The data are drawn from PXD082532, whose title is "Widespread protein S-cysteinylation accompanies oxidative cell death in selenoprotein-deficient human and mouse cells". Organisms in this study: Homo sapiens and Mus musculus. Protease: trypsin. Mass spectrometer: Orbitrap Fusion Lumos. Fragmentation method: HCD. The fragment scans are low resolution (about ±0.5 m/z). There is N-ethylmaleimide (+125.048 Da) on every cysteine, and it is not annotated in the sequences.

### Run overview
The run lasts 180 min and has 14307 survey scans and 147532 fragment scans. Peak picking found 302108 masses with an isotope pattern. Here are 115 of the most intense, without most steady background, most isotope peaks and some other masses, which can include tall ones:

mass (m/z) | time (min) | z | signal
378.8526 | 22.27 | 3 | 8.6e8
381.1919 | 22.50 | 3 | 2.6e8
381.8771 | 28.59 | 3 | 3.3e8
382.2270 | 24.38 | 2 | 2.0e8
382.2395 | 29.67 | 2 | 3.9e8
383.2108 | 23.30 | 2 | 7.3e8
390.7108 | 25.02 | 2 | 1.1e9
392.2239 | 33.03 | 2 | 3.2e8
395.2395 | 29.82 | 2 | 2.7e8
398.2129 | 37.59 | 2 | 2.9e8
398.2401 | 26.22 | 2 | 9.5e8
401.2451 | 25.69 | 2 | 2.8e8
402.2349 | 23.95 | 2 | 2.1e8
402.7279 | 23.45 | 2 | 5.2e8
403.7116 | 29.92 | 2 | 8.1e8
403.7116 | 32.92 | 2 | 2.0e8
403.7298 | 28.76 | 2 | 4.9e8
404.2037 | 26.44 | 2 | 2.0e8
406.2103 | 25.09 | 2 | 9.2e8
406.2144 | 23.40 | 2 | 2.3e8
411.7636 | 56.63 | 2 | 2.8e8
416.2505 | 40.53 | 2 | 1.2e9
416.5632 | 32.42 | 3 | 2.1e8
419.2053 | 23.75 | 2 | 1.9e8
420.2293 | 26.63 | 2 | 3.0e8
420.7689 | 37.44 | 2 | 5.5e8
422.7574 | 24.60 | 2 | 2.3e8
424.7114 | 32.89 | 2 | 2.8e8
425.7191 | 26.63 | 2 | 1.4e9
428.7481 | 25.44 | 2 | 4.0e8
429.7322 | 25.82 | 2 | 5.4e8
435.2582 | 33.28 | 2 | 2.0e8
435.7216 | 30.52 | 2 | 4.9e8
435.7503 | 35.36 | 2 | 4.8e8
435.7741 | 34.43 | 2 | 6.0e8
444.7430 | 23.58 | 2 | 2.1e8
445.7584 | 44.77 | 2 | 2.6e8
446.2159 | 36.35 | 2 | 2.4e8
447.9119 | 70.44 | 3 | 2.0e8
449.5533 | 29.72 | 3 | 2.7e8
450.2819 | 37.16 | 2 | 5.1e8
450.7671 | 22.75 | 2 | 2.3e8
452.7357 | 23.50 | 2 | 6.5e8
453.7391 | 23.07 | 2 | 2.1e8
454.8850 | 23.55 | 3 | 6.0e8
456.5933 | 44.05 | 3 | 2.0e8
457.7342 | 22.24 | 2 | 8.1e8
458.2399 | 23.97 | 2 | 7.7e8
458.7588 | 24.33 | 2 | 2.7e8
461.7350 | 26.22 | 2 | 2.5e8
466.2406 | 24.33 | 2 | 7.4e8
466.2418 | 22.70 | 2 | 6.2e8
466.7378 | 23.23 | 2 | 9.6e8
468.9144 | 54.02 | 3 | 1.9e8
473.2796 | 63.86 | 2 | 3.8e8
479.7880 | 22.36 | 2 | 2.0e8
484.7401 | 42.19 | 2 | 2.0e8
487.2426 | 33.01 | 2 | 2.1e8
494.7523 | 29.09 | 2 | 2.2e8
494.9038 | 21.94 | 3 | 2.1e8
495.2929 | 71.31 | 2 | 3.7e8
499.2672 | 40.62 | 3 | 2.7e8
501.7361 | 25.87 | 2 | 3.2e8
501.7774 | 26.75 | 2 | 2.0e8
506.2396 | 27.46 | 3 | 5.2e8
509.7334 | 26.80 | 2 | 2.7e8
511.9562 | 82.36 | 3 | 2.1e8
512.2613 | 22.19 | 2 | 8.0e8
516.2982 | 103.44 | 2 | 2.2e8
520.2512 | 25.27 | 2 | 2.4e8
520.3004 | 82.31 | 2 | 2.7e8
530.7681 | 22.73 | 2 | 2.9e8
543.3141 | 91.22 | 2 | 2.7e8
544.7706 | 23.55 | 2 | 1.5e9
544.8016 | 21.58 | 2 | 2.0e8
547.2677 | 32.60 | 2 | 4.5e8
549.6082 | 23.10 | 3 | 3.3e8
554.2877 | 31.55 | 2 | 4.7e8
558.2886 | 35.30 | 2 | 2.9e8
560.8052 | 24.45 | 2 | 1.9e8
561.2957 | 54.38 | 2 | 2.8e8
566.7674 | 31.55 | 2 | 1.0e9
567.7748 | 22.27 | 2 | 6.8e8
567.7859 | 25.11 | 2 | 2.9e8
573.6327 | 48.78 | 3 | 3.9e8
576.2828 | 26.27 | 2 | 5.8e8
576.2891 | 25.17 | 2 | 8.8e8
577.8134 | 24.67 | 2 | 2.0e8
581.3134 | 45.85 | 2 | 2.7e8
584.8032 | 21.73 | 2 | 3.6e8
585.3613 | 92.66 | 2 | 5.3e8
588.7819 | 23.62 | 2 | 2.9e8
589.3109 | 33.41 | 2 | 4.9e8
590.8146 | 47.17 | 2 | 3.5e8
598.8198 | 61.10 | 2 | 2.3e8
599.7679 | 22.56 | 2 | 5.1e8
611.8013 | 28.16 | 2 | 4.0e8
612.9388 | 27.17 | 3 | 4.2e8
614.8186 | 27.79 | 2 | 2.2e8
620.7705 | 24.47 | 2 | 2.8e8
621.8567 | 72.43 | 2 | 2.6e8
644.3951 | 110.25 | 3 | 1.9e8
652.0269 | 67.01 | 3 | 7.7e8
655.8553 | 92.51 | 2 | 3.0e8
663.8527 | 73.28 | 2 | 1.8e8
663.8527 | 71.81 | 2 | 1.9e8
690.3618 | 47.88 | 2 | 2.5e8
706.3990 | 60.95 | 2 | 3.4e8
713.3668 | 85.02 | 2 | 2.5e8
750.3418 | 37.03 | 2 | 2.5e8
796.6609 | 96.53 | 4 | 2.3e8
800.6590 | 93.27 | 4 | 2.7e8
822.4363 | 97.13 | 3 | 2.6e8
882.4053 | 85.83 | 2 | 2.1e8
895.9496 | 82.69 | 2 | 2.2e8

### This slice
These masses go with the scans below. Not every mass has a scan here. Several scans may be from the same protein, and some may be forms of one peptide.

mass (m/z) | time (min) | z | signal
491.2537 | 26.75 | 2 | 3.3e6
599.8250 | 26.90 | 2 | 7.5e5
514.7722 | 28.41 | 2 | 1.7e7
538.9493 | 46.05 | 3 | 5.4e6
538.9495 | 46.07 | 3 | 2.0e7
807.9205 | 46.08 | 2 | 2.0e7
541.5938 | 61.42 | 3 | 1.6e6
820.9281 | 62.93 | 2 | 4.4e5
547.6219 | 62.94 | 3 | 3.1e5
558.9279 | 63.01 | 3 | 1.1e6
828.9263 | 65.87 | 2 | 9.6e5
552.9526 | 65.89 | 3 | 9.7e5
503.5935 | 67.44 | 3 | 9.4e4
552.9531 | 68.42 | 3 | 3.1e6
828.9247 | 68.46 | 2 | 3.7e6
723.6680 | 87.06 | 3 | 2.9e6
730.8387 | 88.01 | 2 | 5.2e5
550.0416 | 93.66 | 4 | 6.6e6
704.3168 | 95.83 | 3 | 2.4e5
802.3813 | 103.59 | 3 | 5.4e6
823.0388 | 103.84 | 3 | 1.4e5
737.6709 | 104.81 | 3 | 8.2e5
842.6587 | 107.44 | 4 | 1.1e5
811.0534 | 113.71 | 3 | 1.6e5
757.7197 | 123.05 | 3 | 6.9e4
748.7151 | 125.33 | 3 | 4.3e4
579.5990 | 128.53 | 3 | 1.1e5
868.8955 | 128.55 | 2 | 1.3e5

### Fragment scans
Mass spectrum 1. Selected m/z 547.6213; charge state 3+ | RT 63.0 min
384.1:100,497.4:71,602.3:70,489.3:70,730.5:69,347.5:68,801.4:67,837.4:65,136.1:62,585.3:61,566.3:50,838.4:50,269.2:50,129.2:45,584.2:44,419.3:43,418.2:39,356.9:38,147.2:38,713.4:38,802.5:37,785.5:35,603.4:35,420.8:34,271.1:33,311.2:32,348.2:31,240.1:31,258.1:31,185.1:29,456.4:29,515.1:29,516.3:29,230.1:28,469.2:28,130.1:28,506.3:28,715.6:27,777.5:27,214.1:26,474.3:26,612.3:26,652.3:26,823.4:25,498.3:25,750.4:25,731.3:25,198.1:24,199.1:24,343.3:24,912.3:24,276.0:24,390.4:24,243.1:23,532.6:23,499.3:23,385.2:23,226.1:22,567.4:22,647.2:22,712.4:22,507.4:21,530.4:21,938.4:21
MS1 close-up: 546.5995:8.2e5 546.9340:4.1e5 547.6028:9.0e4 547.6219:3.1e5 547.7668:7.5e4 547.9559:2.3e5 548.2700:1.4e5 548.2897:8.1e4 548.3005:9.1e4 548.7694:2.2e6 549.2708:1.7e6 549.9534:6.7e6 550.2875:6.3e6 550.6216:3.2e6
Best candidate: [+26.0157]-IEDLSQQAQLAAAEK, probability 85% / another sequence or form, probability 15%
Protein: Nascent polypeptide-associated complex subunit alpha (NACA, Q13765, Homo sapiens)
What each peak is: 147.2 y1, 269.2 b2, 276.0 y2, 384.1 b3, 385.2 b3+i, 418.2 y4, 420.8 b7^2, 456.4 b8^2 or y9-H2O^2, 489.3 y5, 497.4 b4, 498.3 b4+i, 584.2 b5, 602.3 y6, 603.4 y6+i, 612.3 b11^2, 712.4 b6, 730.5 y7, 801.4 y8, 802.5 y8+i

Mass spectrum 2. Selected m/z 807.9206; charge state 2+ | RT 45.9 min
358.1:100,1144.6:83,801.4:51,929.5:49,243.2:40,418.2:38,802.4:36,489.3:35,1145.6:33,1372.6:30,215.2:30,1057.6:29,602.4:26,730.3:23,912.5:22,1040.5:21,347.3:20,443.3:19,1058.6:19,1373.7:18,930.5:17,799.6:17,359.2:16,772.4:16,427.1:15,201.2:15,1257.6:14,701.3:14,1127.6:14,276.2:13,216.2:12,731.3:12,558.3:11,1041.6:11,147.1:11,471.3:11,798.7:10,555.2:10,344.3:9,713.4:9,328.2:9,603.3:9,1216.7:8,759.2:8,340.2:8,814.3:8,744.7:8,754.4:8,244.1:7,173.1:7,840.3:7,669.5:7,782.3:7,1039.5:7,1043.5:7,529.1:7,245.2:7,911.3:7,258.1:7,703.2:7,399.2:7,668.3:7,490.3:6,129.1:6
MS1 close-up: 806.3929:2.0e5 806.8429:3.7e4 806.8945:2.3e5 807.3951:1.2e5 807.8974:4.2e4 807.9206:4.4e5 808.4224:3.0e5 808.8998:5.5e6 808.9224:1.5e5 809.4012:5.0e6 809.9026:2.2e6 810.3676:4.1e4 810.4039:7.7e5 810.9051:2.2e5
Compared with scan 1, the neutral mass is about 26.02 Da lighter. Recurring here: scan 1's y1, y2, y4, y5, y6, y7 and y8. Shifted by that mass: that scan's b2 to 243.2, b3 to 358.1, b5 to 558.3.
Best candidate: IEDLSQQAQLAAAEK, probability 99%
Protein: Nascent polypeptide-associated complex subunit alpha (NACA, Q13765, Homo sapiens)
What each peak is: 129.1 y1-H2O, 147.1 y1, 215.2 a2, 243.2 b2, 258.1 y2-H2O, 276.2 y2, 340.2 b3-H2O, 347.3 y3, 358.1 b3, 359.2 b3+i, 418.2 y4, 443.3 a4, 471.3 b4 or y5-H2O, 489.3 y5, 490.3 y5+i, 529.1 y10^2, 558.3 b5, 602.4 y6, 603.3 y6+i, 668.3 b6-H2O, 713.4 y7-NH3, 730.3 y7, 731.3 y7+i, 801.4 y8, 814.3 b7, 912.5 y9-NH3, 929.5 y9, 930.5 y9+i, 1039.5 y10-H2O, 1040.5 y10-NH3, 1041.6 y10-NH3+i, 1057.6 y10, 1058.6 y10+i, 1127.6 y11-NH3, 1144.6 y11, 1145.6 y11+i, 1257.6 y12, 1372.6 y13, 1373.7 y13+i

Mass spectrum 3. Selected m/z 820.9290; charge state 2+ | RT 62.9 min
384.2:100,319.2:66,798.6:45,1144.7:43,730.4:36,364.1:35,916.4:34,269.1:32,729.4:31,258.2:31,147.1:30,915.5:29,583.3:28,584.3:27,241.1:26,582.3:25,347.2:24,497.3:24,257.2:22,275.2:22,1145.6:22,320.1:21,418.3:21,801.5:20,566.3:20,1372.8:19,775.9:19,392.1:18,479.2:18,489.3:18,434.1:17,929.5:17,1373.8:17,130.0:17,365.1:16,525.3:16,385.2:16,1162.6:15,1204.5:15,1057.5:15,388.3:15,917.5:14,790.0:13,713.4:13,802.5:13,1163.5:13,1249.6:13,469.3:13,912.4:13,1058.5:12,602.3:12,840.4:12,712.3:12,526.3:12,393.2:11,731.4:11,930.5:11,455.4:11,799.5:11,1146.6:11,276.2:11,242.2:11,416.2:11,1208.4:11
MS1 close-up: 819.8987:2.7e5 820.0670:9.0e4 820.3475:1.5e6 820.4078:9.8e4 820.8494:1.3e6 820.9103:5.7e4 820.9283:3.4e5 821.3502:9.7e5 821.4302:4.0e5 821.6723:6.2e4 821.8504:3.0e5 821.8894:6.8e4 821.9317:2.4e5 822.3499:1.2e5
Same neutral mass as scan 1, at another charge and at about the same time. Shared peaks include that scan's b6, y1, y2, y4, y5, y6, y7 and y8.
Best candidate: [+26.0157]-IEDLSQQAQLAAAEK, probability 85% / another sequence or form, probability 15%
Protein: Nascent polypeptide-associated complex subunit alpha (NACA, Q13765, Homo sapiens)
What each peak is: 147.1 y1, 241.1 a2, 258.2 y2-H2O, 269.1 b2, 276.2 y2, 347.2 y3, 384.2 b3, 385.2 b3+i, 418.3 y4, 469.3 a4, 489.3 y5, 497.3 b4, 566.3 b5-H2O, 602.3 y6, 712.3 b6, 713.4 y7-NH3, 730.4 y7, 731.4 y7+i, 801.5 y8, 802.5 y8+i, 840.4 b7, 929.5 y9, 930.5 y9+i, 1057.5 y10, 1058.5 y10+i, 1144.7 y11, 1145.6 y11+i, 1372.8 y13, 1373.8 y13+i

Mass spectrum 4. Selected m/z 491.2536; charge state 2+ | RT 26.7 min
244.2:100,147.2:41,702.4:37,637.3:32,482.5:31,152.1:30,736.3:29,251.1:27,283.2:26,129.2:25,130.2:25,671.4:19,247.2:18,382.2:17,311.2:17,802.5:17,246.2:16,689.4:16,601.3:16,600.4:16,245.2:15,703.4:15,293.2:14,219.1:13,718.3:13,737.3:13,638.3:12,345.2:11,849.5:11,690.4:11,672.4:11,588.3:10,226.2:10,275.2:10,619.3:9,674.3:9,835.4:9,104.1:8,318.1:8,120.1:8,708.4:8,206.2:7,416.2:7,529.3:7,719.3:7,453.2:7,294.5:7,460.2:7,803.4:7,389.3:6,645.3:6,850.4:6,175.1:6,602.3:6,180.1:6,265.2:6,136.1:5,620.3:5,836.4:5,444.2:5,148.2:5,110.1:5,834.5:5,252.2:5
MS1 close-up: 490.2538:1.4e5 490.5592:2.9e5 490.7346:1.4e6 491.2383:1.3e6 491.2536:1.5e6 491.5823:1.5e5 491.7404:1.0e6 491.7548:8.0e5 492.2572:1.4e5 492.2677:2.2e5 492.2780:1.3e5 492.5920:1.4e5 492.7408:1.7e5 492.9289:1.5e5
Best candidate: [+42.0106]-HLNDDVVK, probability 85% / another sequence or form, probability 15%
Protein: Caveolin-1 (CAV1, Q03135, Homo sapiens)
What each peak is: 110.1 imm H, 129.2 y1-H2O, 147.2 y1, 152.1 a1, 180.1 b1, 246.2 y2, 265.2 a2, 275.2 b2-H2O, 293.2 b2, 345.2 y3, 389.3 b3-H2O, 482.5 prec-H2O^2, 619.3 b5-H2O, 637.3 b5, 638.3 b5+i, 671.4 y6-H2O, 689.4 y6, 708.4 a6, 718.3 b6-H2O, 736.3 b6, 737.3 b6+i, 802.5 y7, 803.4 y7+i, 835.4 b7, 836.4 b7+i

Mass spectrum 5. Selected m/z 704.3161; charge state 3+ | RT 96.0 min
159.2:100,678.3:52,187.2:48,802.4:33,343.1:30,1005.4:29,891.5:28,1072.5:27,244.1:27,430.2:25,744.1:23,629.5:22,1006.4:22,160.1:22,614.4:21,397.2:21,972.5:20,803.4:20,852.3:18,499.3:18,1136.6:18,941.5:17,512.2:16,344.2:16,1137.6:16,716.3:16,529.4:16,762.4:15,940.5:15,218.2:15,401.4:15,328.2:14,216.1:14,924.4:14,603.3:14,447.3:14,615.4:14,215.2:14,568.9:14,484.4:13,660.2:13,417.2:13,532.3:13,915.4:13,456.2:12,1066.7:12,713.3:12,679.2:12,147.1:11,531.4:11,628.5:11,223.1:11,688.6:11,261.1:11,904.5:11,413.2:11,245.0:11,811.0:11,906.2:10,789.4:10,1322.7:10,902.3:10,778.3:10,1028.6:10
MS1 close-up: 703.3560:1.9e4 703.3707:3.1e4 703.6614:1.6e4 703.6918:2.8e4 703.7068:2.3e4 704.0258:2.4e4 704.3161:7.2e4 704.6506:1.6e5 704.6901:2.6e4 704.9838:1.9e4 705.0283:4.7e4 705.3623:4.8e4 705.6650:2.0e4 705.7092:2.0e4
Best candidate: SVNEVMEWMNNVM[+15.9949]NAQAK, probability 99%
Protein: Heat shock protein 105 kDa (HSPH1, Q92598, Homo sapiens)
What each peak is: 147.1 y1, 159.2 imm W, 187.2 b2, 218.2 y2, 328.2 y3-H2O, 413.2 b4-NH3, 417.2 y4, 430.2 b4, 512.2 b5-NH3, 529.4 b5, 531.4 y5, 568.9 y10^2, 678.3 y6, 679.2 y6+i, 789.4 b7, 891.5 y8, 906.2 y15^2, 1005.4 y9, 1006.4 y9+i, 1136.6 y10, 1137.6 y10+i, 1322.7 y11

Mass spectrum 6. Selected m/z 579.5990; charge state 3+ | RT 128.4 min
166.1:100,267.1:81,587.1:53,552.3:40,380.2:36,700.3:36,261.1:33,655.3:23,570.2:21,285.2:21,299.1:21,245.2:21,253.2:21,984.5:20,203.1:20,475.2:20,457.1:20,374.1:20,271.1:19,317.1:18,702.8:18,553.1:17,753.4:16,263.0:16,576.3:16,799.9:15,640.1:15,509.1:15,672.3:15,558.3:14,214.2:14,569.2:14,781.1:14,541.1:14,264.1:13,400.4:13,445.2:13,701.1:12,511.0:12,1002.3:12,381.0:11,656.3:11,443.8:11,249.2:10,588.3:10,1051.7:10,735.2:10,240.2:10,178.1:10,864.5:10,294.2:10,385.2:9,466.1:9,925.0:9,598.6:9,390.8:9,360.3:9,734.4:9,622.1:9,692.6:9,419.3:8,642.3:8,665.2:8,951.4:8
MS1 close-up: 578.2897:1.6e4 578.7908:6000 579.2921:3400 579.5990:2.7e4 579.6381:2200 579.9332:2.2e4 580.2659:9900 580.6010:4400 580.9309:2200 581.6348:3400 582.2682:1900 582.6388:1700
Best candidate: [+42.0106]-NNSNDIVNAIMELTM[+15.9949], probability 90%
Protein: Nascent polypeptide-associated complex subunit alpha (NACA, Q13765, Homo sapiens)
What each peak is: 166.1 y1, 267.1 y2, 271.1 b2, 380.2 y3, 400.4 b7^2, 509.1 y4, 569.2 b5-H2O, 570.2 b5-NH3, 587.1 b5, 588.3 b5+i, 640.1 y5, 700.3 b6, 701.1 b6+i, 753.4 y6, 984.5 b9

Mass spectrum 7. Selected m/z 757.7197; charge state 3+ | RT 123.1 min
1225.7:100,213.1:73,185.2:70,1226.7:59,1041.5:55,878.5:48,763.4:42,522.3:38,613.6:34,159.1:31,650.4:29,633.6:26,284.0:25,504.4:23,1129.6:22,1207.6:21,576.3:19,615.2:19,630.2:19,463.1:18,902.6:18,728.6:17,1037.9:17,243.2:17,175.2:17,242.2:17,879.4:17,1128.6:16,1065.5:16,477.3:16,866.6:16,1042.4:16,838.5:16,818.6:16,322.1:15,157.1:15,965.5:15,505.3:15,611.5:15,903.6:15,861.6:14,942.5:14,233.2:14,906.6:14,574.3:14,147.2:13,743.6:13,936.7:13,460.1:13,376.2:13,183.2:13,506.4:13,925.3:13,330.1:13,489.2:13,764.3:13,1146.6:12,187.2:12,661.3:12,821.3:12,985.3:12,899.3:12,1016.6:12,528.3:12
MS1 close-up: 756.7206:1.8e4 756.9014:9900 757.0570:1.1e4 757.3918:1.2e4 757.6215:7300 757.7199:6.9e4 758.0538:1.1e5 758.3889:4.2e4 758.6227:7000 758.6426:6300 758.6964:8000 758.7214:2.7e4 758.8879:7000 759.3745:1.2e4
Best candidate: VIIFDASWNPSYDIQSIFR, probability 99%
Protein: Transcriptional regulator ATRX (ATRX, P46100, Homo sapiens)
What each peak is: 157.1 y1-H2O, 159.1 imm W, 175.2 y1, 185.2 a2, 213.1 b2, 322.1 y2, 522.3 y4, 613.6 y10^2, 650.4 y5, 763.4 y6, 764.3 y6+i, 866.6 b15-H2O^2, 878.5 y7, 879.4 y7+i, 1041.5 y8, 1042.4 y8+i, 1128.6 y9, 1207.6 y10-H2O, 1225.7 y10, 1226.7 y10+i

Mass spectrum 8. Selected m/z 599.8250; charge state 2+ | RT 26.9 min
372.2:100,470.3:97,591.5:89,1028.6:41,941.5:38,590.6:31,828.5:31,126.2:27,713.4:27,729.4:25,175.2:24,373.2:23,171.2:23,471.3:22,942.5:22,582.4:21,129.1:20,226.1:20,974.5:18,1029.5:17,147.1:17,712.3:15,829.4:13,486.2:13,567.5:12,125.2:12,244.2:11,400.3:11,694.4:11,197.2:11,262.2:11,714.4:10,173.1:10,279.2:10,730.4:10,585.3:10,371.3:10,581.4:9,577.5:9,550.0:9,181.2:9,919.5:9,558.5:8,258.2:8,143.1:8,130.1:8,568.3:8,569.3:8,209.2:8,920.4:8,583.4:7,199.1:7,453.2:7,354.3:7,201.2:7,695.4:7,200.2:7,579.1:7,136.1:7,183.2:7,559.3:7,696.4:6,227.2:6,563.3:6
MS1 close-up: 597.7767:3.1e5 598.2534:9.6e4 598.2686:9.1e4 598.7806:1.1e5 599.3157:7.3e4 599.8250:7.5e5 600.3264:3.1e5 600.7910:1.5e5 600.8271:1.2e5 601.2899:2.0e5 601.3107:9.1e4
Best candidate: [+42.0106]-KSLDQDPVVR, probability 90%
Protein: Heat shock protein 105 kDa (HSPH1, Q92598, Homo sapiens)
What each peak is: 143.1 a1, 171.2 b1, 175.2 y1, 258.2 b2, 354.3 b3-NH3, 371.3 b3, 453.2 y4-NH3, 470.3 y4, 471.3 y4+i, 486.2 b4, 585.3 y5, 590.6 prec-H2O^2, 712.3 b6-NH3, 713.4 y6, 714.4 y6+i, 729.4 b6, 730.4 b6+i, 828.5 y7, 829.4 y7+i, 941.5 y8, 942.5 y8+i, 1028.6 y9, 1029.5 y9+i

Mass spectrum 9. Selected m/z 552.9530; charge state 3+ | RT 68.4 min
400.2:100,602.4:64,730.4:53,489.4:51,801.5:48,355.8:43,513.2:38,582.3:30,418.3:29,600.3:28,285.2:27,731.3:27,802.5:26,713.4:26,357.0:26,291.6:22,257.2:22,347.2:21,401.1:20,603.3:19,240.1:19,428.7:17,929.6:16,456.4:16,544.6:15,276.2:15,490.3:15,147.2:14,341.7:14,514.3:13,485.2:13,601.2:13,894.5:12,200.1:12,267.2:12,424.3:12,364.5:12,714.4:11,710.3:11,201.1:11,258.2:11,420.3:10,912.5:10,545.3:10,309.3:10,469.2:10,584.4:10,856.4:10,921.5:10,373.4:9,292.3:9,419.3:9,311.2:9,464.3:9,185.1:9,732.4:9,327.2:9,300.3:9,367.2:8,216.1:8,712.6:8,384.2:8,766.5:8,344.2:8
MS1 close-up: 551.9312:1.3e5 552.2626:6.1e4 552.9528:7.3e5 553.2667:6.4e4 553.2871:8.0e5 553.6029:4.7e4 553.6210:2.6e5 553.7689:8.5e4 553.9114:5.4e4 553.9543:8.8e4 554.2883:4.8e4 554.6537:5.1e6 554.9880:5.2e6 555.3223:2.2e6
Relative to scan 2, this peptide measures about 42.01 Da heavier. Shared peaks include scan 2's y2, y3, y4, y5, y6, y7, y8 and y9. Moved by the same mass: that scan's b2 to 285.2, b3 to 400.2, b5 to 600.3, b7 to 856.4.
Best candidate: [+42.0106]-IEDLSQQAQLAAAEK, probability 85% / another sequence or form, probability 15%
Protein: Nascent polypeptide-associated complex subunit alpha (NACA, Q13765, Homo sapiens)
What each peak is: 147.2 y1, 257.2 a2, 267.2 b2-H2O, 276.2 y2, 285.2 b2, 347.2 y3, 400.2 b3, 401.1 b3+i, 418.3 y4, 419.3 y4+i, 428.7 b7^2, 464.3 b8^2, 489.4 y5, 490.3 y5+i, 513.2 b4, 514.3 b4+i, 582.3 b5-H2O, 600.3 b5, 601.2 b5+i, 602.4 y6, 603.3 y6+i, 713.4 y7-NH3, 714.4 y7-NH3+i, 730.4 y7, 731.3 y7+i, 801.5 y8, 802.5 y8+i, 856.4 b7, 929.6 y9

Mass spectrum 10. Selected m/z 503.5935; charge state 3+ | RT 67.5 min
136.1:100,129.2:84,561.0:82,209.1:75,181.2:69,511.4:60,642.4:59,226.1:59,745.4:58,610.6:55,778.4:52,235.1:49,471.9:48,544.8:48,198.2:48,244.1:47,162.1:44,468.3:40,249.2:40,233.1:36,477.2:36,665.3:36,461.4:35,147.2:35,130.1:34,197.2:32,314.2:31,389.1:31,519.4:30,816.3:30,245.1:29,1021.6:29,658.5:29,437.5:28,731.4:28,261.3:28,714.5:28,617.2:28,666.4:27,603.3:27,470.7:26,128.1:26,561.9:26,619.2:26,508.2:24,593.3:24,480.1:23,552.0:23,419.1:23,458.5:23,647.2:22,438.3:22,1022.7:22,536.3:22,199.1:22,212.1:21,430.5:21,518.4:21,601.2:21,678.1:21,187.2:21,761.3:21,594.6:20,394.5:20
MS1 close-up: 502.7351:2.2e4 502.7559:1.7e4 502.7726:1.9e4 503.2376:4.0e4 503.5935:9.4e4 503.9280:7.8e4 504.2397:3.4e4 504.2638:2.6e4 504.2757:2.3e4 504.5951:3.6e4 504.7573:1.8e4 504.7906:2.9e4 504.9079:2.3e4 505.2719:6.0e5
Best candidate: [+26.0157]-QAYVDKLEELM[+15.9949]K, probability 90%
Protein: Heat shock protein 105 kDa (HSPH1, Q92598, Homo sapiens)
What each peak is: 129.2 y1-H2O, 136.1 imm Y, 147.2 y1, 198.2 a2, 226.1 b2, 389.1 b3, 511.4 y8^2, 536.3 y4, 552.0 b9^2 or y9-H2O^2, 561.0 y9^2, 603.3 b5, 642.4 y10^2, 665.3 y5, 678.1 y11^2, 731.4 b6, 778.4 y6, 1021.6 y8, 1022.7 y8+i

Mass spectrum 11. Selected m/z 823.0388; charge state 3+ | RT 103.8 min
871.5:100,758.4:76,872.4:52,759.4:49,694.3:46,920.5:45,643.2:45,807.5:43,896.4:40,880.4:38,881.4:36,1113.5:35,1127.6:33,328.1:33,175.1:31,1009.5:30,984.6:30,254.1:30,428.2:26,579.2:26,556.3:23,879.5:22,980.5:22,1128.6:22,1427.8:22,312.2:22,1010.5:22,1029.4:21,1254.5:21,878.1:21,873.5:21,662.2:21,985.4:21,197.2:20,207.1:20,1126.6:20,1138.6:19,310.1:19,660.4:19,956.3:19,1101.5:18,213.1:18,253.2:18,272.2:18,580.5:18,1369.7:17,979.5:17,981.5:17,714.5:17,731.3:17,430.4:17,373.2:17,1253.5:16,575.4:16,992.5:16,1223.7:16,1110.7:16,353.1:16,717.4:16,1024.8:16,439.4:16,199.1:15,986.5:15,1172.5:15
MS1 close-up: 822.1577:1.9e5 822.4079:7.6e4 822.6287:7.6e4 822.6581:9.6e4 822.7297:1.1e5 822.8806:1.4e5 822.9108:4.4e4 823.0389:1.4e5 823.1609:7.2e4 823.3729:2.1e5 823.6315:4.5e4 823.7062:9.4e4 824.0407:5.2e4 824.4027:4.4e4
Best candidate: SPSQDFSFIEDTEILDSAM[+15.9949]YR, probability 99%
Protein: 182 kDa tankyrase-1-binding protein (TNKS1BP1, Q9C0C2, Homo sapiens)
What each peak is: 175.1 y1, 254.1 b3-H2O, 272.2 b3, 556.3 y4, 643.2 y5, 662.2 b6, 731.3 b7-H2O, 758.4 y6, 871.5 y7, 872.4 y7+i, 879.5 b8-NH3, 896.4 b8, 984.6 y8, 985.4 y8+i, 1009.5 b9, 1010.5 b9+i, 1113.5 y9, 1138.6 b10, 1253.5 b11

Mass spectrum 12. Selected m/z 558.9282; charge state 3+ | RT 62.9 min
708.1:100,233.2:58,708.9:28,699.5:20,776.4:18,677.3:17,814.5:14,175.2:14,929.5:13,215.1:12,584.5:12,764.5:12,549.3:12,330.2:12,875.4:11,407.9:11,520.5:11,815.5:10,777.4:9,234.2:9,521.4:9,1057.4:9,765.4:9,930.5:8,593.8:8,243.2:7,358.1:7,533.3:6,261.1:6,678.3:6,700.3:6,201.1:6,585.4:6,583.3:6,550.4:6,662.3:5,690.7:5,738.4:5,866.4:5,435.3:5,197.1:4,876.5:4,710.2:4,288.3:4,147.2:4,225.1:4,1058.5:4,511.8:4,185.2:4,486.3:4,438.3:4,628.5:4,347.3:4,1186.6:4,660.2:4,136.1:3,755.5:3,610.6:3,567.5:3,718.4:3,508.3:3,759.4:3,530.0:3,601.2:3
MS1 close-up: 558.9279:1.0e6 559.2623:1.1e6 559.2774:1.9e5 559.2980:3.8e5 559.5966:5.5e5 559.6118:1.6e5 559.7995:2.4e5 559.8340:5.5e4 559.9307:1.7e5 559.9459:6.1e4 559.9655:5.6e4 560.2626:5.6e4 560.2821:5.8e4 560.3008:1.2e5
Best candidate: FICEQDHQNFLR, probability 99%
Protein: Heat shock protein 105 kDa (HSPH1, Q92598, Homo sapiens)
What each peak is: 175.2 y1, 233.2 a2, 243.2 b2-H2O, 261.1 b2, 288.3 y2, 407.9 y6^2, 435.3 y3, 520.5 y8-H2O^2, 549.3 y4, 550.4 y4+i, 593.8 y9^2, 677.3 y5, 678.3 y5+i, 708.1 y10^2, 764.5 y11^2, 814.5 y6, 929.5 y7, 930.5 y7+i, 1057.4 y8, 1058.5 y8+i, 1186.6 y9

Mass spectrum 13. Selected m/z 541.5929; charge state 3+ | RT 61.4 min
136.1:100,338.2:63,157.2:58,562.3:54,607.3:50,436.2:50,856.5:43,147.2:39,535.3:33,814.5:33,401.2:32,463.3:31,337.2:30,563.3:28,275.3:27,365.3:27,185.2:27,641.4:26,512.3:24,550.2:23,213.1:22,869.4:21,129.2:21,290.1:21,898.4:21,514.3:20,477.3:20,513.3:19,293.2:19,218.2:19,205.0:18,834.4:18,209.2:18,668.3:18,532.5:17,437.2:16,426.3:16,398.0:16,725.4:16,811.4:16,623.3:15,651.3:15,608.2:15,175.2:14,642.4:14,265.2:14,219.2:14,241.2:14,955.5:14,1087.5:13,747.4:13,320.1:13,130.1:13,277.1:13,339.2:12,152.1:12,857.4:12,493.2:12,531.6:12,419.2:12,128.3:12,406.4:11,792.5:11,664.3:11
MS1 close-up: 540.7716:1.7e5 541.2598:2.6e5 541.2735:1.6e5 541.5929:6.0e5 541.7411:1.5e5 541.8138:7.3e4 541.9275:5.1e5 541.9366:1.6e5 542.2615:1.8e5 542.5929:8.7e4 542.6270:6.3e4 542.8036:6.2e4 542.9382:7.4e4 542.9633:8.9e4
Best candidate: [+42.0106]-HIGLVYSGM[+15.9949]GPDYR, probability 75% / another sequence or form, probability 25%
Protein: Proteasome subunit alpha type-2 (PSMA2, P25787, Homo sapiens), if the peptide is right
What each peak is: 136.1 imm Y, 147.2 b2^2, 152.1 a1, 157.2 y1-H2O, 175.2 y1, 265.2 a2, 293.2 b2, 320.1 y2-H2O, 338.2 y2, 406.4 y7^2, 426.3 b8-H2O^2, 463.3 b4, 531.6 y9^2, 550.2 y4, 562.3 b5, 607.3 y5, 608.2 y5+i, 725.4 b6, 811.4 y7, 869.4 b8, 898.4 y8

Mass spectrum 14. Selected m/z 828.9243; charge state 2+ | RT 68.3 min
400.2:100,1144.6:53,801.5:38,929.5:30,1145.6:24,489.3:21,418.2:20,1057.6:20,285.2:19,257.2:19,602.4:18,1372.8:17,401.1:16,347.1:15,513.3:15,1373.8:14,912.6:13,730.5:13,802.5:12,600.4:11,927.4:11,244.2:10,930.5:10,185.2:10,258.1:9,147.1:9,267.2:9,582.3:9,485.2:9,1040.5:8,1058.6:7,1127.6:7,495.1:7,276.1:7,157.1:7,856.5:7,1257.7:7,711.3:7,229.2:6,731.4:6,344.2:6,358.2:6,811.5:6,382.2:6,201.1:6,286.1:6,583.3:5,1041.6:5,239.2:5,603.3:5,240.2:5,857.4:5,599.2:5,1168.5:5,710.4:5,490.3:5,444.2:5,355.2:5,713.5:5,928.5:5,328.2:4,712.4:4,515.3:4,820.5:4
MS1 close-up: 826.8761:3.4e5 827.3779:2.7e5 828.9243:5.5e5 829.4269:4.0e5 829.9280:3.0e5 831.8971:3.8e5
Same neutral mass as scan 9, in a different charge state and at about the same time. The peaks in common include scan 9's y2, y3, y4, y5, y6, y7, y8 and y9.
Best candidate: [+42.0106]-IEDLSQQAQLAAAEK, probability 60% / another sequence or form, probability 40%
Protein: Nascent polypeptide-associated complex subunit alpha (NACA, Q13765, Homo sapiens), if the peptide is right
What each peak is: 147.1 y1, 257.2 a2, 267.2 b2-H2O, 276.1 y2, 285.2 b2, 347.1 y3, 382.2 b3-H2O, 400.2 b3, 401.1 b3+i, 418.2 y4, 485.2 a4, 489.3 y5, 490.3 y5+i, 495.1 b4-H2O, 513.3 b4, 582.3 b5-H2O, 600.4 b5, 602.4 y6, 603.3 y6+i, 710.4 b6-H2O, 711.3 b6-NH3, 713.5 y7-NH3, 730.5 y7, 731.4 y7+i, 801.5 y8, 802.5 y8+i, 856.5 b7, 912.6 y9-NH3, 927.4 b8, 928.5 b8+i, 929.5 y9, 930.5 y9+i, 1040.5 y10-NH3, 1041.6 y10-NH3+i, 1057.6 y10, 1058.6 y10+i, 1127.6 y11-NH3, 1144.6 y11, 1145.6 y11+i, 1168.5 b10, 1257.7 y12, 1372.8 y13, 1373.8 y13+i

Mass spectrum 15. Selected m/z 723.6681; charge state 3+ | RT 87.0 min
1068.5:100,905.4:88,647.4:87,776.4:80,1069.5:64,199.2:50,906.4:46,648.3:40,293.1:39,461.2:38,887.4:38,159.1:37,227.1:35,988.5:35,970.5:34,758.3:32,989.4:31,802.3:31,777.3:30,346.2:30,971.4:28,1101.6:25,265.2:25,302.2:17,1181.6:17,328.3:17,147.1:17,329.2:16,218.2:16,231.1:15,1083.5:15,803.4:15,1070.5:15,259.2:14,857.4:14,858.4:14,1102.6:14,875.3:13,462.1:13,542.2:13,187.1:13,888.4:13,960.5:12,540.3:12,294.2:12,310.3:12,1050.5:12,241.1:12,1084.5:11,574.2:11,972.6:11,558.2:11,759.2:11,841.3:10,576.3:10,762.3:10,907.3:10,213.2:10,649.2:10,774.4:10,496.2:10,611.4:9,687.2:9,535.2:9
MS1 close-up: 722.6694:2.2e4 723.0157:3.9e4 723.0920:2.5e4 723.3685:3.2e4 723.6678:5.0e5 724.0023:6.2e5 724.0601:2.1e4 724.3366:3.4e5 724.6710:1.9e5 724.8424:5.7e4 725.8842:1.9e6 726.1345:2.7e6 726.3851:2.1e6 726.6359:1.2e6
Best candidate: LLTETEDWLYEEGEDQAK, probability 99%
Protein: Heat shock protein 105 kDa (HSPH1, Q92598, Homo sapiens)
What each peak is: 147.1 y1, 159.1 imm W, 199.2 a2, 218.2 y2, 227.1 b2, 231.1 y4^2, 310.3 b3-H2O, 328.3 b3, 346.2 y3, 461.2 y4, 462.1 y4+i, 535.2 y9^2, 540.3 b5-H2O, 647.4 y6, 648.3 y6+i, 687.2 b6, 758.3 y7-H2O, 759.2 y7-H2O+i, 774.4 a7, 776.4 y7, 777.3 y7+i, 802.3 b7, 803.4 b7+i, 857.4 y14^2, 887.4 y8-H2O, 905.4 y8, 906.4 y8+i, 960.5 a8, 970.5 b8-H2O, 988.5 b8, 1050.5 y9-H2O, 1068.5 y9, 1069.5 y9+i, 1083.5 b9-H2O, 1084.5 b9-H2O+i, 1101.6 b9, 1102.6 b9+i, 1181.6 y10

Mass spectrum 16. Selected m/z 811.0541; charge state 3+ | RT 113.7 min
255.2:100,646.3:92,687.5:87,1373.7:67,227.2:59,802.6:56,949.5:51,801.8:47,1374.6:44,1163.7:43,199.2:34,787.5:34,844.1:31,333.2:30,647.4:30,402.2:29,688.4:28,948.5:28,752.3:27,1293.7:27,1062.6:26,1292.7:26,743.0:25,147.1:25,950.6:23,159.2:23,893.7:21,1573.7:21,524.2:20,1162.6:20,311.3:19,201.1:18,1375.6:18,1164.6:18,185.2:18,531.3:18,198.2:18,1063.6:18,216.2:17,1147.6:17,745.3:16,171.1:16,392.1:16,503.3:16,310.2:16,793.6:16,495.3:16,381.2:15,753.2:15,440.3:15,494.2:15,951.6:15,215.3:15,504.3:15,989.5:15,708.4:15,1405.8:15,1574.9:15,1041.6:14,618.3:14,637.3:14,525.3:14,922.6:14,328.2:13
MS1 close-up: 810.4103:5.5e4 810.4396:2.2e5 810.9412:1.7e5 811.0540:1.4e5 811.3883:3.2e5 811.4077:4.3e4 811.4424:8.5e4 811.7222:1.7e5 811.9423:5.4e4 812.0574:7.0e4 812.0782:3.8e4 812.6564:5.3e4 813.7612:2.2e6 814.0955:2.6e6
Best candidate: [+26.0157]-IDFEDVIAEPEGTHSFDGIWK, probability 85% / another sequence or form, probability 15%
Protein: Caveolin-1 (CAV1, Q03135, Homo sapiens)
What each peak is: 147.1 y1, 159.2 imm W, 227.2 a2, 255.2 b2, 333.2 y2, 402.2 b3, 495.3 y8^2, 503.3 y4, 531.3 b4, 618.3 y5, 646.3 b5, 647.4 b5+i, 687.5 y12^2, 743.0 y13-H2O^2, 745.3 b6, 752.3 y13^2, 787.5 y14^2, 844.1 y15^2, 893.7 y16^2, 989.5 y8, 1147.6 y10, 1373.7 y12, 1374.6 y12+i, 1573.7 y14, 1574.9 y14+i

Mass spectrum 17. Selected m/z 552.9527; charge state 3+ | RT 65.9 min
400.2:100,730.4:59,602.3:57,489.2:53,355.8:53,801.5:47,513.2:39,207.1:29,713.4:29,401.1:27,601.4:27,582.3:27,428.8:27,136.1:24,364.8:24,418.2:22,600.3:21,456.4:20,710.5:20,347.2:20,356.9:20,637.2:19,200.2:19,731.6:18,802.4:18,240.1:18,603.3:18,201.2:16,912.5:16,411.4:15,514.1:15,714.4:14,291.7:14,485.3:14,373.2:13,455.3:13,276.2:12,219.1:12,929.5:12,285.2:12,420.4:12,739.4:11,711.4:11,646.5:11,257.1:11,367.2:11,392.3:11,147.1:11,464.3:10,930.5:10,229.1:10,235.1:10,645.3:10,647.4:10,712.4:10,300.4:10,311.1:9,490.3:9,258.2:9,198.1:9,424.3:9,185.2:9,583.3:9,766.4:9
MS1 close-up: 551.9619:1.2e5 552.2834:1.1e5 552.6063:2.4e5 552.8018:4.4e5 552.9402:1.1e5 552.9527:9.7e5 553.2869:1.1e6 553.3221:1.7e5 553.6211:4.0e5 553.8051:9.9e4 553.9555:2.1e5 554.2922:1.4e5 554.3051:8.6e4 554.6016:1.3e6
Same precursor as scan 9, but 2 min earlier. Recurring here: that scan's y2, y3, y4, y5, y6, y7, y8 and y9.
Best candidate: [+42.0106]-IEDLSQQAQLAAAEK, probability 85% / another sequence or form, probability 15%
Protein: Nascent polypeptide-associated complex subunit alpha (NACA, Q13765, Homo sapiens)
What each peak is: 147.1 y1, 257.1 a2, 276.2 y2, 285.2 b2, 347.2 y3, 400.2 b3, 401.1 b3+i, 418.2 y4, 428.8 b7^2, 464.3 b8^2, 485.3 a4, 489.2 y5, 490.3 y5+i, 513.2 b4, 514.1 b4+i, 600.3 b5, 602.3 y6, 603.3 y6+i, 730.4 y7, 731.6 y7+i, 801.5 y8, 802.4 y8+i, 929.5 y9

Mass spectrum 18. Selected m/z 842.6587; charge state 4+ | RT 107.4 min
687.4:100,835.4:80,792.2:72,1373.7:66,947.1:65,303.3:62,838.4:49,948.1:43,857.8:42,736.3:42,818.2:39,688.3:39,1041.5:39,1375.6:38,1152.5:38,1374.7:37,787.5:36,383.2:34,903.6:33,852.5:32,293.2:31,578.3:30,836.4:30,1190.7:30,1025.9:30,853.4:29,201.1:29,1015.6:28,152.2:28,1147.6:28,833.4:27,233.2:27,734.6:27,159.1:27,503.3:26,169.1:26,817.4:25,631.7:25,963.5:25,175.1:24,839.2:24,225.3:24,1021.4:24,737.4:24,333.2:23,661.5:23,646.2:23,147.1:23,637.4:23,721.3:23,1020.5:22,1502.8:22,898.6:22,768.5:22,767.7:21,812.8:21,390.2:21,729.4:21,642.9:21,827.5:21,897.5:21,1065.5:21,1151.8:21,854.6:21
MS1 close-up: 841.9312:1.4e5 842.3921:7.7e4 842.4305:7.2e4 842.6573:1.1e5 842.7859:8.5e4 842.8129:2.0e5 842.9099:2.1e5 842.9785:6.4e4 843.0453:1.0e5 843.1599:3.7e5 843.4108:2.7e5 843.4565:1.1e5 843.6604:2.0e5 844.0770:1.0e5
Compared with scan 4, this peptide measures about 2386.11 Da heavier. Recurring here: scan 4's b2, b5, b6, b7 and y1.
Best candidate: [+42.0106]-HLNDDVVKIDFEDVIAEPEGTHSFDGIWK, probability 70% / another sequence or form, probability 30%
Protein: Caveolin-1 (CAV1, Q03135, Homo sapiens), if the peptide is right
What each peak is: 147.1 y1, 152.2 a1, 159.1 imm W, 293.2 b2, 333.2 y2, 383.2 y6^2, 390.2 b3-NH3, 503.3 y4, 637.4 b5, 687.4 y12^2, 734.6 b12^2, 736.3 b6, 737.4 b6+i, 787.5 y14^2, 792.2 b13^2, 817.4 b7-H2O, 835.4 b7, 836.4 b7+i, 838.4 prec-H2O^4, 852.5 y7, 963.5 b8, 1015.6 y18^2, 1025.9 y27^3, 1147.6 y10, 1373.7 y12, 1374.7 y12+i, 1375.6 b24^2, 1502.8 y13

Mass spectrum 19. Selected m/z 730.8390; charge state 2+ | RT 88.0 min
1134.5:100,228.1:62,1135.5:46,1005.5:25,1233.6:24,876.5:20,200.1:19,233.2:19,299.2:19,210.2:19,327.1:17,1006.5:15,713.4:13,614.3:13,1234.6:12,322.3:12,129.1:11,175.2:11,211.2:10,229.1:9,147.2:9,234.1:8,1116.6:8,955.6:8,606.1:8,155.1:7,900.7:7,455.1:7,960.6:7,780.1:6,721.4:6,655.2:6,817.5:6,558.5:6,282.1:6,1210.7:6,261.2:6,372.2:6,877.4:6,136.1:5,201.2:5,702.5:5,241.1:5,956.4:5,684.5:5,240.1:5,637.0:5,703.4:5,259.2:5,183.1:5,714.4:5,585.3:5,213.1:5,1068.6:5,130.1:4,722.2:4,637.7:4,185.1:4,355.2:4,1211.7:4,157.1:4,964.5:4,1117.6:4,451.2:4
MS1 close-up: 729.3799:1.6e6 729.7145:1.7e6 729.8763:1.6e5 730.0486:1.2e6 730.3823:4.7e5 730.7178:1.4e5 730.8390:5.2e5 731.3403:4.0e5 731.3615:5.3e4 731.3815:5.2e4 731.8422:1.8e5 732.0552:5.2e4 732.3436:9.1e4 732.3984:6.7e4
Best candidate: [+42.0106]-NAVEEYVYEFR, probability 85% / another sequence or form, probability 15%
Protein: Heat shock protein 105 kDa (HSPH1, Q92598, Homo sapiens)
What each peak is: 129.1 a1, 136.1 imm Y, 175.2 y1, 200.1 a2, 210.2 b2-H2O, 228.1 b2, 299.2 a3, 322.3 y2, 327.1 b3, 451.2 y3, 585.3 b5, 614.3 y4, 713.4 y5, 714.4 y5+i, 876.5 y6, 877.4 y6+i, 1005.5 y7, 1006.5 y7+i, 1116.6 y8-H2O, 1134.5 y8, 1135.5 y8+i, 1233.6 y9, 1234.6 y9+i

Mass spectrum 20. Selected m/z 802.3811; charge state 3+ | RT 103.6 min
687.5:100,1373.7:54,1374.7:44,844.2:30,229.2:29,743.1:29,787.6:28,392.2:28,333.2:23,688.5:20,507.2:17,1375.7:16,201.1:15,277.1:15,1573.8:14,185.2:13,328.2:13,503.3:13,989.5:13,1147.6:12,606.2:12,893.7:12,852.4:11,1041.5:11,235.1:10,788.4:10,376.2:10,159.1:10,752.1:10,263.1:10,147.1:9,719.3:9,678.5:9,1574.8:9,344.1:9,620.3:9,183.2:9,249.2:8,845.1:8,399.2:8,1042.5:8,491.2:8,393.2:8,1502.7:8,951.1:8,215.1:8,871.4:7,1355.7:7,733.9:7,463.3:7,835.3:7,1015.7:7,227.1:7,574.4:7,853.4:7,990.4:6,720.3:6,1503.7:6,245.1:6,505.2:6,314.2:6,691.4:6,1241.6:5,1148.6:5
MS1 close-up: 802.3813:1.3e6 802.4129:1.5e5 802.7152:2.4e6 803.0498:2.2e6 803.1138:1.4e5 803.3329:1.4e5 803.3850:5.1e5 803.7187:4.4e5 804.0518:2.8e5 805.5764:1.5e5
Relative to scan 16, the neutral mass is about 26.02 Da lighter. The peaks in common include scan 16's y10, y12, y12^2, y13^2, y14, y14^2, y15^2 and y16^2. Moved by the same mass: scan 16's b2 to 229.2, b3 to 376.2, b4 to 505.2, b5 to 620.3, b6 to 719.3.
Best candidate: IDFEDVIAEPEGTHSFDGIWK, probability 99%
Protein: Caveolin-1 (CAV1, Q03135, Homo sapiens)
What each peak is: 147.1 y1, 159.1 imm W, 201.1 a2, 229.2 b2, 333.2 y2, 376.2 b3, 503.3 y4, 505.2 b4, 574.4 y10^2, 620.3 b5, 678.5 y12-H2O^2, 687.5 y12^2, 691.4 a6, 719.3 b6, 743.1 y13-H2O^2, 752.1 y13^2, 787.6 y14^2, 844.2 y15^2, 852.4 y7, 853.4 y7+i, 893.7 y16^2, 951.1 y17^2, 989.5 y8, 990.4 y8+i, 1015.7 y18^2, 1147.6 y10, 1148.6 y10+i, 1355.7 y12-H2O, 1373.7 y12, 1374.7 y12+i, 1502.7 y13, 1503.7 y13+i, 1573.8 y14, 1574.8 y14+i

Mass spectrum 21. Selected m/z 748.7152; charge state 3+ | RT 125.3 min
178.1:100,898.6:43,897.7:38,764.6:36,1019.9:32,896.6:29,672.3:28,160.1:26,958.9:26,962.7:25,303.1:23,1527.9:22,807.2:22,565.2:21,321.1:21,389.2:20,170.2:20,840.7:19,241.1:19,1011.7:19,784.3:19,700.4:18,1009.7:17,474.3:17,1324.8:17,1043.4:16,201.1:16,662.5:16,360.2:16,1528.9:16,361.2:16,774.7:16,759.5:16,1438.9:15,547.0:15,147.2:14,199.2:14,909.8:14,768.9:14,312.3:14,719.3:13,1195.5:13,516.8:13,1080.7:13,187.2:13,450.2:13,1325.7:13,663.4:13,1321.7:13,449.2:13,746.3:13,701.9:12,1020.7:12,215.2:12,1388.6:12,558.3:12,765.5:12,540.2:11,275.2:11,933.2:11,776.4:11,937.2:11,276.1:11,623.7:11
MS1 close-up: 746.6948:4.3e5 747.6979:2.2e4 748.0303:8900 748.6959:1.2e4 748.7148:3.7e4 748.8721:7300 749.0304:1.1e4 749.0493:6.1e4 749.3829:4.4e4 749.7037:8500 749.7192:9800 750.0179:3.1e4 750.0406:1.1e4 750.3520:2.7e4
Best candidate: [+43.0058]-YNEDLELEDAIHTAILTLK, probability 90%
Protein: Proteasome subunit alpha type-2 (PSMA2, P25787, Homo sapiens)
What each peak is: 147.2 y1, 303.1 b2-H2O, 321.1 b2, 450.2 b3, 474.3 y4, 565.2 b4, 719.3 y13^2, 759.5 y7, 784.3 y14^2, 807.2 b6, 840.7 y15^2, 896.6 y8, 897.7 y16^2, 962.7 y17^2, 1009.7 y9, 1019.9 y18^2, 1080.7 y10, 1324.8 y12, 1325.7 y12+i

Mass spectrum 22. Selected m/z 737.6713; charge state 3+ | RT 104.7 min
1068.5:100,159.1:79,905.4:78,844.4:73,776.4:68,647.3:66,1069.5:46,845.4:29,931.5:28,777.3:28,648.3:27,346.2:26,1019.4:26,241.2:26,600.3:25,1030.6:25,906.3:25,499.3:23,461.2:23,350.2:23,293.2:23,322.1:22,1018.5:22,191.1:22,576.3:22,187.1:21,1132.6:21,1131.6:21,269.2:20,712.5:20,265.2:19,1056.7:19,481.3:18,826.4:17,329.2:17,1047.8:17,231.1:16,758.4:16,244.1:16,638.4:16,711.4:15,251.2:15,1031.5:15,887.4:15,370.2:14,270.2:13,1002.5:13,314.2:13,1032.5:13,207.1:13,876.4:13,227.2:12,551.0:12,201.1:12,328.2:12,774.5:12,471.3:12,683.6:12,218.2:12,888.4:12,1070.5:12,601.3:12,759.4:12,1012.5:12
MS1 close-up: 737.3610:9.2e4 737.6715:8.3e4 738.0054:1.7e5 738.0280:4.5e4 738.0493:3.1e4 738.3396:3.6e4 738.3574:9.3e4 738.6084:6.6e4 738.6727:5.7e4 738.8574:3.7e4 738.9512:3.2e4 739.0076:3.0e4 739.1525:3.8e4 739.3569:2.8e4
Against scan 15, the neutral mass is about 42.01 Da heavier. Shared peaks include that scan's y2, y3, y4, y4^2, y6, y7, y8 and y9. Moved by the same mass: scan 15's b2 to 269.2, b3 to 370.2, b7 to 844.4, b8 to 1030.6.
Best candidate: [+42.0106]-LLTETEDWLYEEGEDQAK, probability 80% / another sequence or form, probability 20%
Protein: Heat shock protein 105 kDa (HSPH1, Q92598, Homo sapiens), if the peptide is right
What each peak is: 159.1 imm W, 201.1 y2-NH3, 218.2 y2, 231.1 y4^2, 241.2 a2, 251.2 b2-H2O, 269.2 b2, 328.2 y3-H2O, 329.2 y3-NH3, 346.2 y3, 370.2 b3, 461.2 y4, 471.3 a4, 481.3 b4-H2O, 499.3 b4, 600.3 b5, 601.3 b5+i, 647.3 y6, 648.3 y6+i, 711.4 b6-H2O, 758.4 y7-H2O, 776.4 y7, 777.3 y7+i, 826.4 b7-H2O, 844.4 b7, 845.4 b7+i, 876.4 b14^2, 887.4 y8-H2O, 905.4 y8, 906.3 y8+i, 1002.5 a8, 1030.6 b8, 1031.5 b8+i, 1068.5 y9, 1069.5 y9+i

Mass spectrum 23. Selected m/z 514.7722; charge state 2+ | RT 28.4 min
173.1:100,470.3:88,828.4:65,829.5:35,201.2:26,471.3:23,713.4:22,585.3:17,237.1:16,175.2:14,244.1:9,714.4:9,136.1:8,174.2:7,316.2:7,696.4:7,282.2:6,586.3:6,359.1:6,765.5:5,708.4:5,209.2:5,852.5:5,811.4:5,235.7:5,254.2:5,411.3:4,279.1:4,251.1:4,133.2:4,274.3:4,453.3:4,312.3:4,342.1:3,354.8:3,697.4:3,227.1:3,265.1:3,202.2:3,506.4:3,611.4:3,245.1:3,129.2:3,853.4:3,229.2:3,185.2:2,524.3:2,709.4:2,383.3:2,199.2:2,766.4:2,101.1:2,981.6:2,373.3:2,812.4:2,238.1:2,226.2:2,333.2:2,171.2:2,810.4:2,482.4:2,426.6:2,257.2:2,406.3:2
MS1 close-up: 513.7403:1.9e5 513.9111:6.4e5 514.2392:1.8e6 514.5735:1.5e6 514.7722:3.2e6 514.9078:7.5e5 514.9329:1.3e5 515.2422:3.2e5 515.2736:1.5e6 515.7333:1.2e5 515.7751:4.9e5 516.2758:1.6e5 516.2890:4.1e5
Compared with scan 8, the neutral mass is about 170.11 Da lighter. The peaks in common include scan 8's y1, y4, y5, y6 and y7. Moved by the same mass: scan 8's b3 to 201.2 (b2 here), b4 to 316.2 (b3 here).
Best candidate: SLDQDPVVR, probability 99%
Protein: Heat shock protein 105 kDa (HSPH1, Q92598, Homo sapiens)
What each peak is: 173.1 a2, 175.2 y1, 201.2 b2, 235.7 y4^2, 257.2 y2-NH3, 274.3 y2, 316.2 b3, 373.3 y3, 453.3 y4-NH3, 470.3 y4, 585.3 y5, 586.3 y5+i, 696.4 y6-NH3, 697.4 y6-NH3+i, 713.4 y6, 714.4 y6+i, 810.4 y7-H2O, 811.4 y7-NH3, 812.4 y7-NH3+i, 828.4 y7, 829.5 y7+i

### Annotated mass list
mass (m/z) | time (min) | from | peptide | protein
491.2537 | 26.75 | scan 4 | [+42.0106]-HLNDDVVK | CAV1
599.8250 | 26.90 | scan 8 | [+42.0106]-KSLDQDPVVR | HSPH1
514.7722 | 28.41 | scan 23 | SLDQDPVVR | HSPH1
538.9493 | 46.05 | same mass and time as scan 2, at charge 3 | IEDLSQQAQLAAAEK | NACA
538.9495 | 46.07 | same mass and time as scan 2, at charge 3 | IEDLSQQAQLAAAEK | NACA
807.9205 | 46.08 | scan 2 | IEDLSQQAQLAAAEK | NACA
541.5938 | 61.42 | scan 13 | [+42.0106]-HIGLVYSGM[+15.9949]GPDYR (uncertain) | PSMA2, if the peptide is right
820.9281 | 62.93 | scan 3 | [+26.0157]-IEDLSQQAQLAAAEK | NACA
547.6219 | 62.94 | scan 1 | [+26.0157]-IEDLSQQAQLAAAEK | NACA
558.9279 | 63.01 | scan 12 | FICEQDHQNFLR | HSPH1
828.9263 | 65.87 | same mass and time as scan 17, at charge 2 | [+42.0106]-IEDLSQQAQLAAAEK | NACA
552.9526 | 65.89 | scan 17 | [+42.0106]-IEDLSQQAQLAAAEK | NACA
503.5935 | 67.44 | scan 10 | [+26.0157]-QAYVDKLEELM[+15.9949]K | HSPH1
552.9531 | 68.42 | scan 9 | [+42.0106]-IEDLSQQAQLAAAEK | NACA
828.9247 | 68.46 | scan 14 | [+42.0106]-IEDLSQQAQLAAAEK (uncertain) | NACA, if the peptide is right
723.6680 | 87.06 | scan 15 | LLTETEDWLYEEGEDQAK | HSPH1
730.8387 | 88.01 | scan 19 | [+42.0106]-NAVEEYVYEFR | HSPH1
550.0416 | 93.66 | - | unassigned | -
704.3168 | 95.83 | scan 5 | SVNEVMEWMNNVM[+15.9949]NAQAK | HSPH1
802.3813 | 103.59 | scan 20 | IDFEDVIAEPEGTHSFDGIWK | CAV1
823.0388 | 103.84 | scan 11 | SPSQDFSFIEDTEILDSAM[+15.9949]YR | TNKS1BP1
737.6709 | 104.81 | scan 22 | [+42.0106]-LLTETEDWLYEEGEDQAK (uncertain) | HSPH1, if the peptide is right
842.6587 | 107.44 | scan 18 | [+42.0106]-HLNDDVVKIDFEDVIAEPEGTHSFDGIWK (uncertain) | CAV1, if the peptide is right
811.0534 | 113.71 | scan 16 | [+26.0157]-IDFEDVIAEPEGTHSFDGIWK | CAV1
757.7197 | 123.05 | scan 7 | VIIFDASWNPSYDIQSIFR | ATRX
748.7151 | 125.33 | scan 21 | [+43.0058]-YNEDLELEDAIHTAILTLK | PSMA2
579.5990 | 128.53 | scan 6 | [+42.0106]-NNSNDIVNAIMELTM[+15.9949] | NACA
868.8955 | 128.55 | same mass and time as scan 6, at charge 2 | [+42.0106]-NNSNDIVNAIMELTM[+15.9949] | NACA

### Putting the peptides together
- Scans 1, 2, 3, 6, 9 and 17: 2 peptides of Nascent polypeptide-associated complex subunit alpha (NACA, Q13765, Homo sapiens). These scans cover residues 128-142 and 201-215 of its 215 residues. Scan 14 may belong here too.
- Scans 4, 16 and 20: 2 peptides of Caveolin-1 (CAV1, Q03135, Homo sapiens). These scans cover residues 58-86 of its 178 residues. Scan 18 may belong here too.
- Scans 5, 8, 10, 12, 15, 19 and 23: 7 peptides of Heat shock protein 105 kDa (HSPH1, Q92598, Homo sapiens). These scans cover residues 636-646, 656-697 and 754-781 of its 858 residues. Scan 22 may belong here too.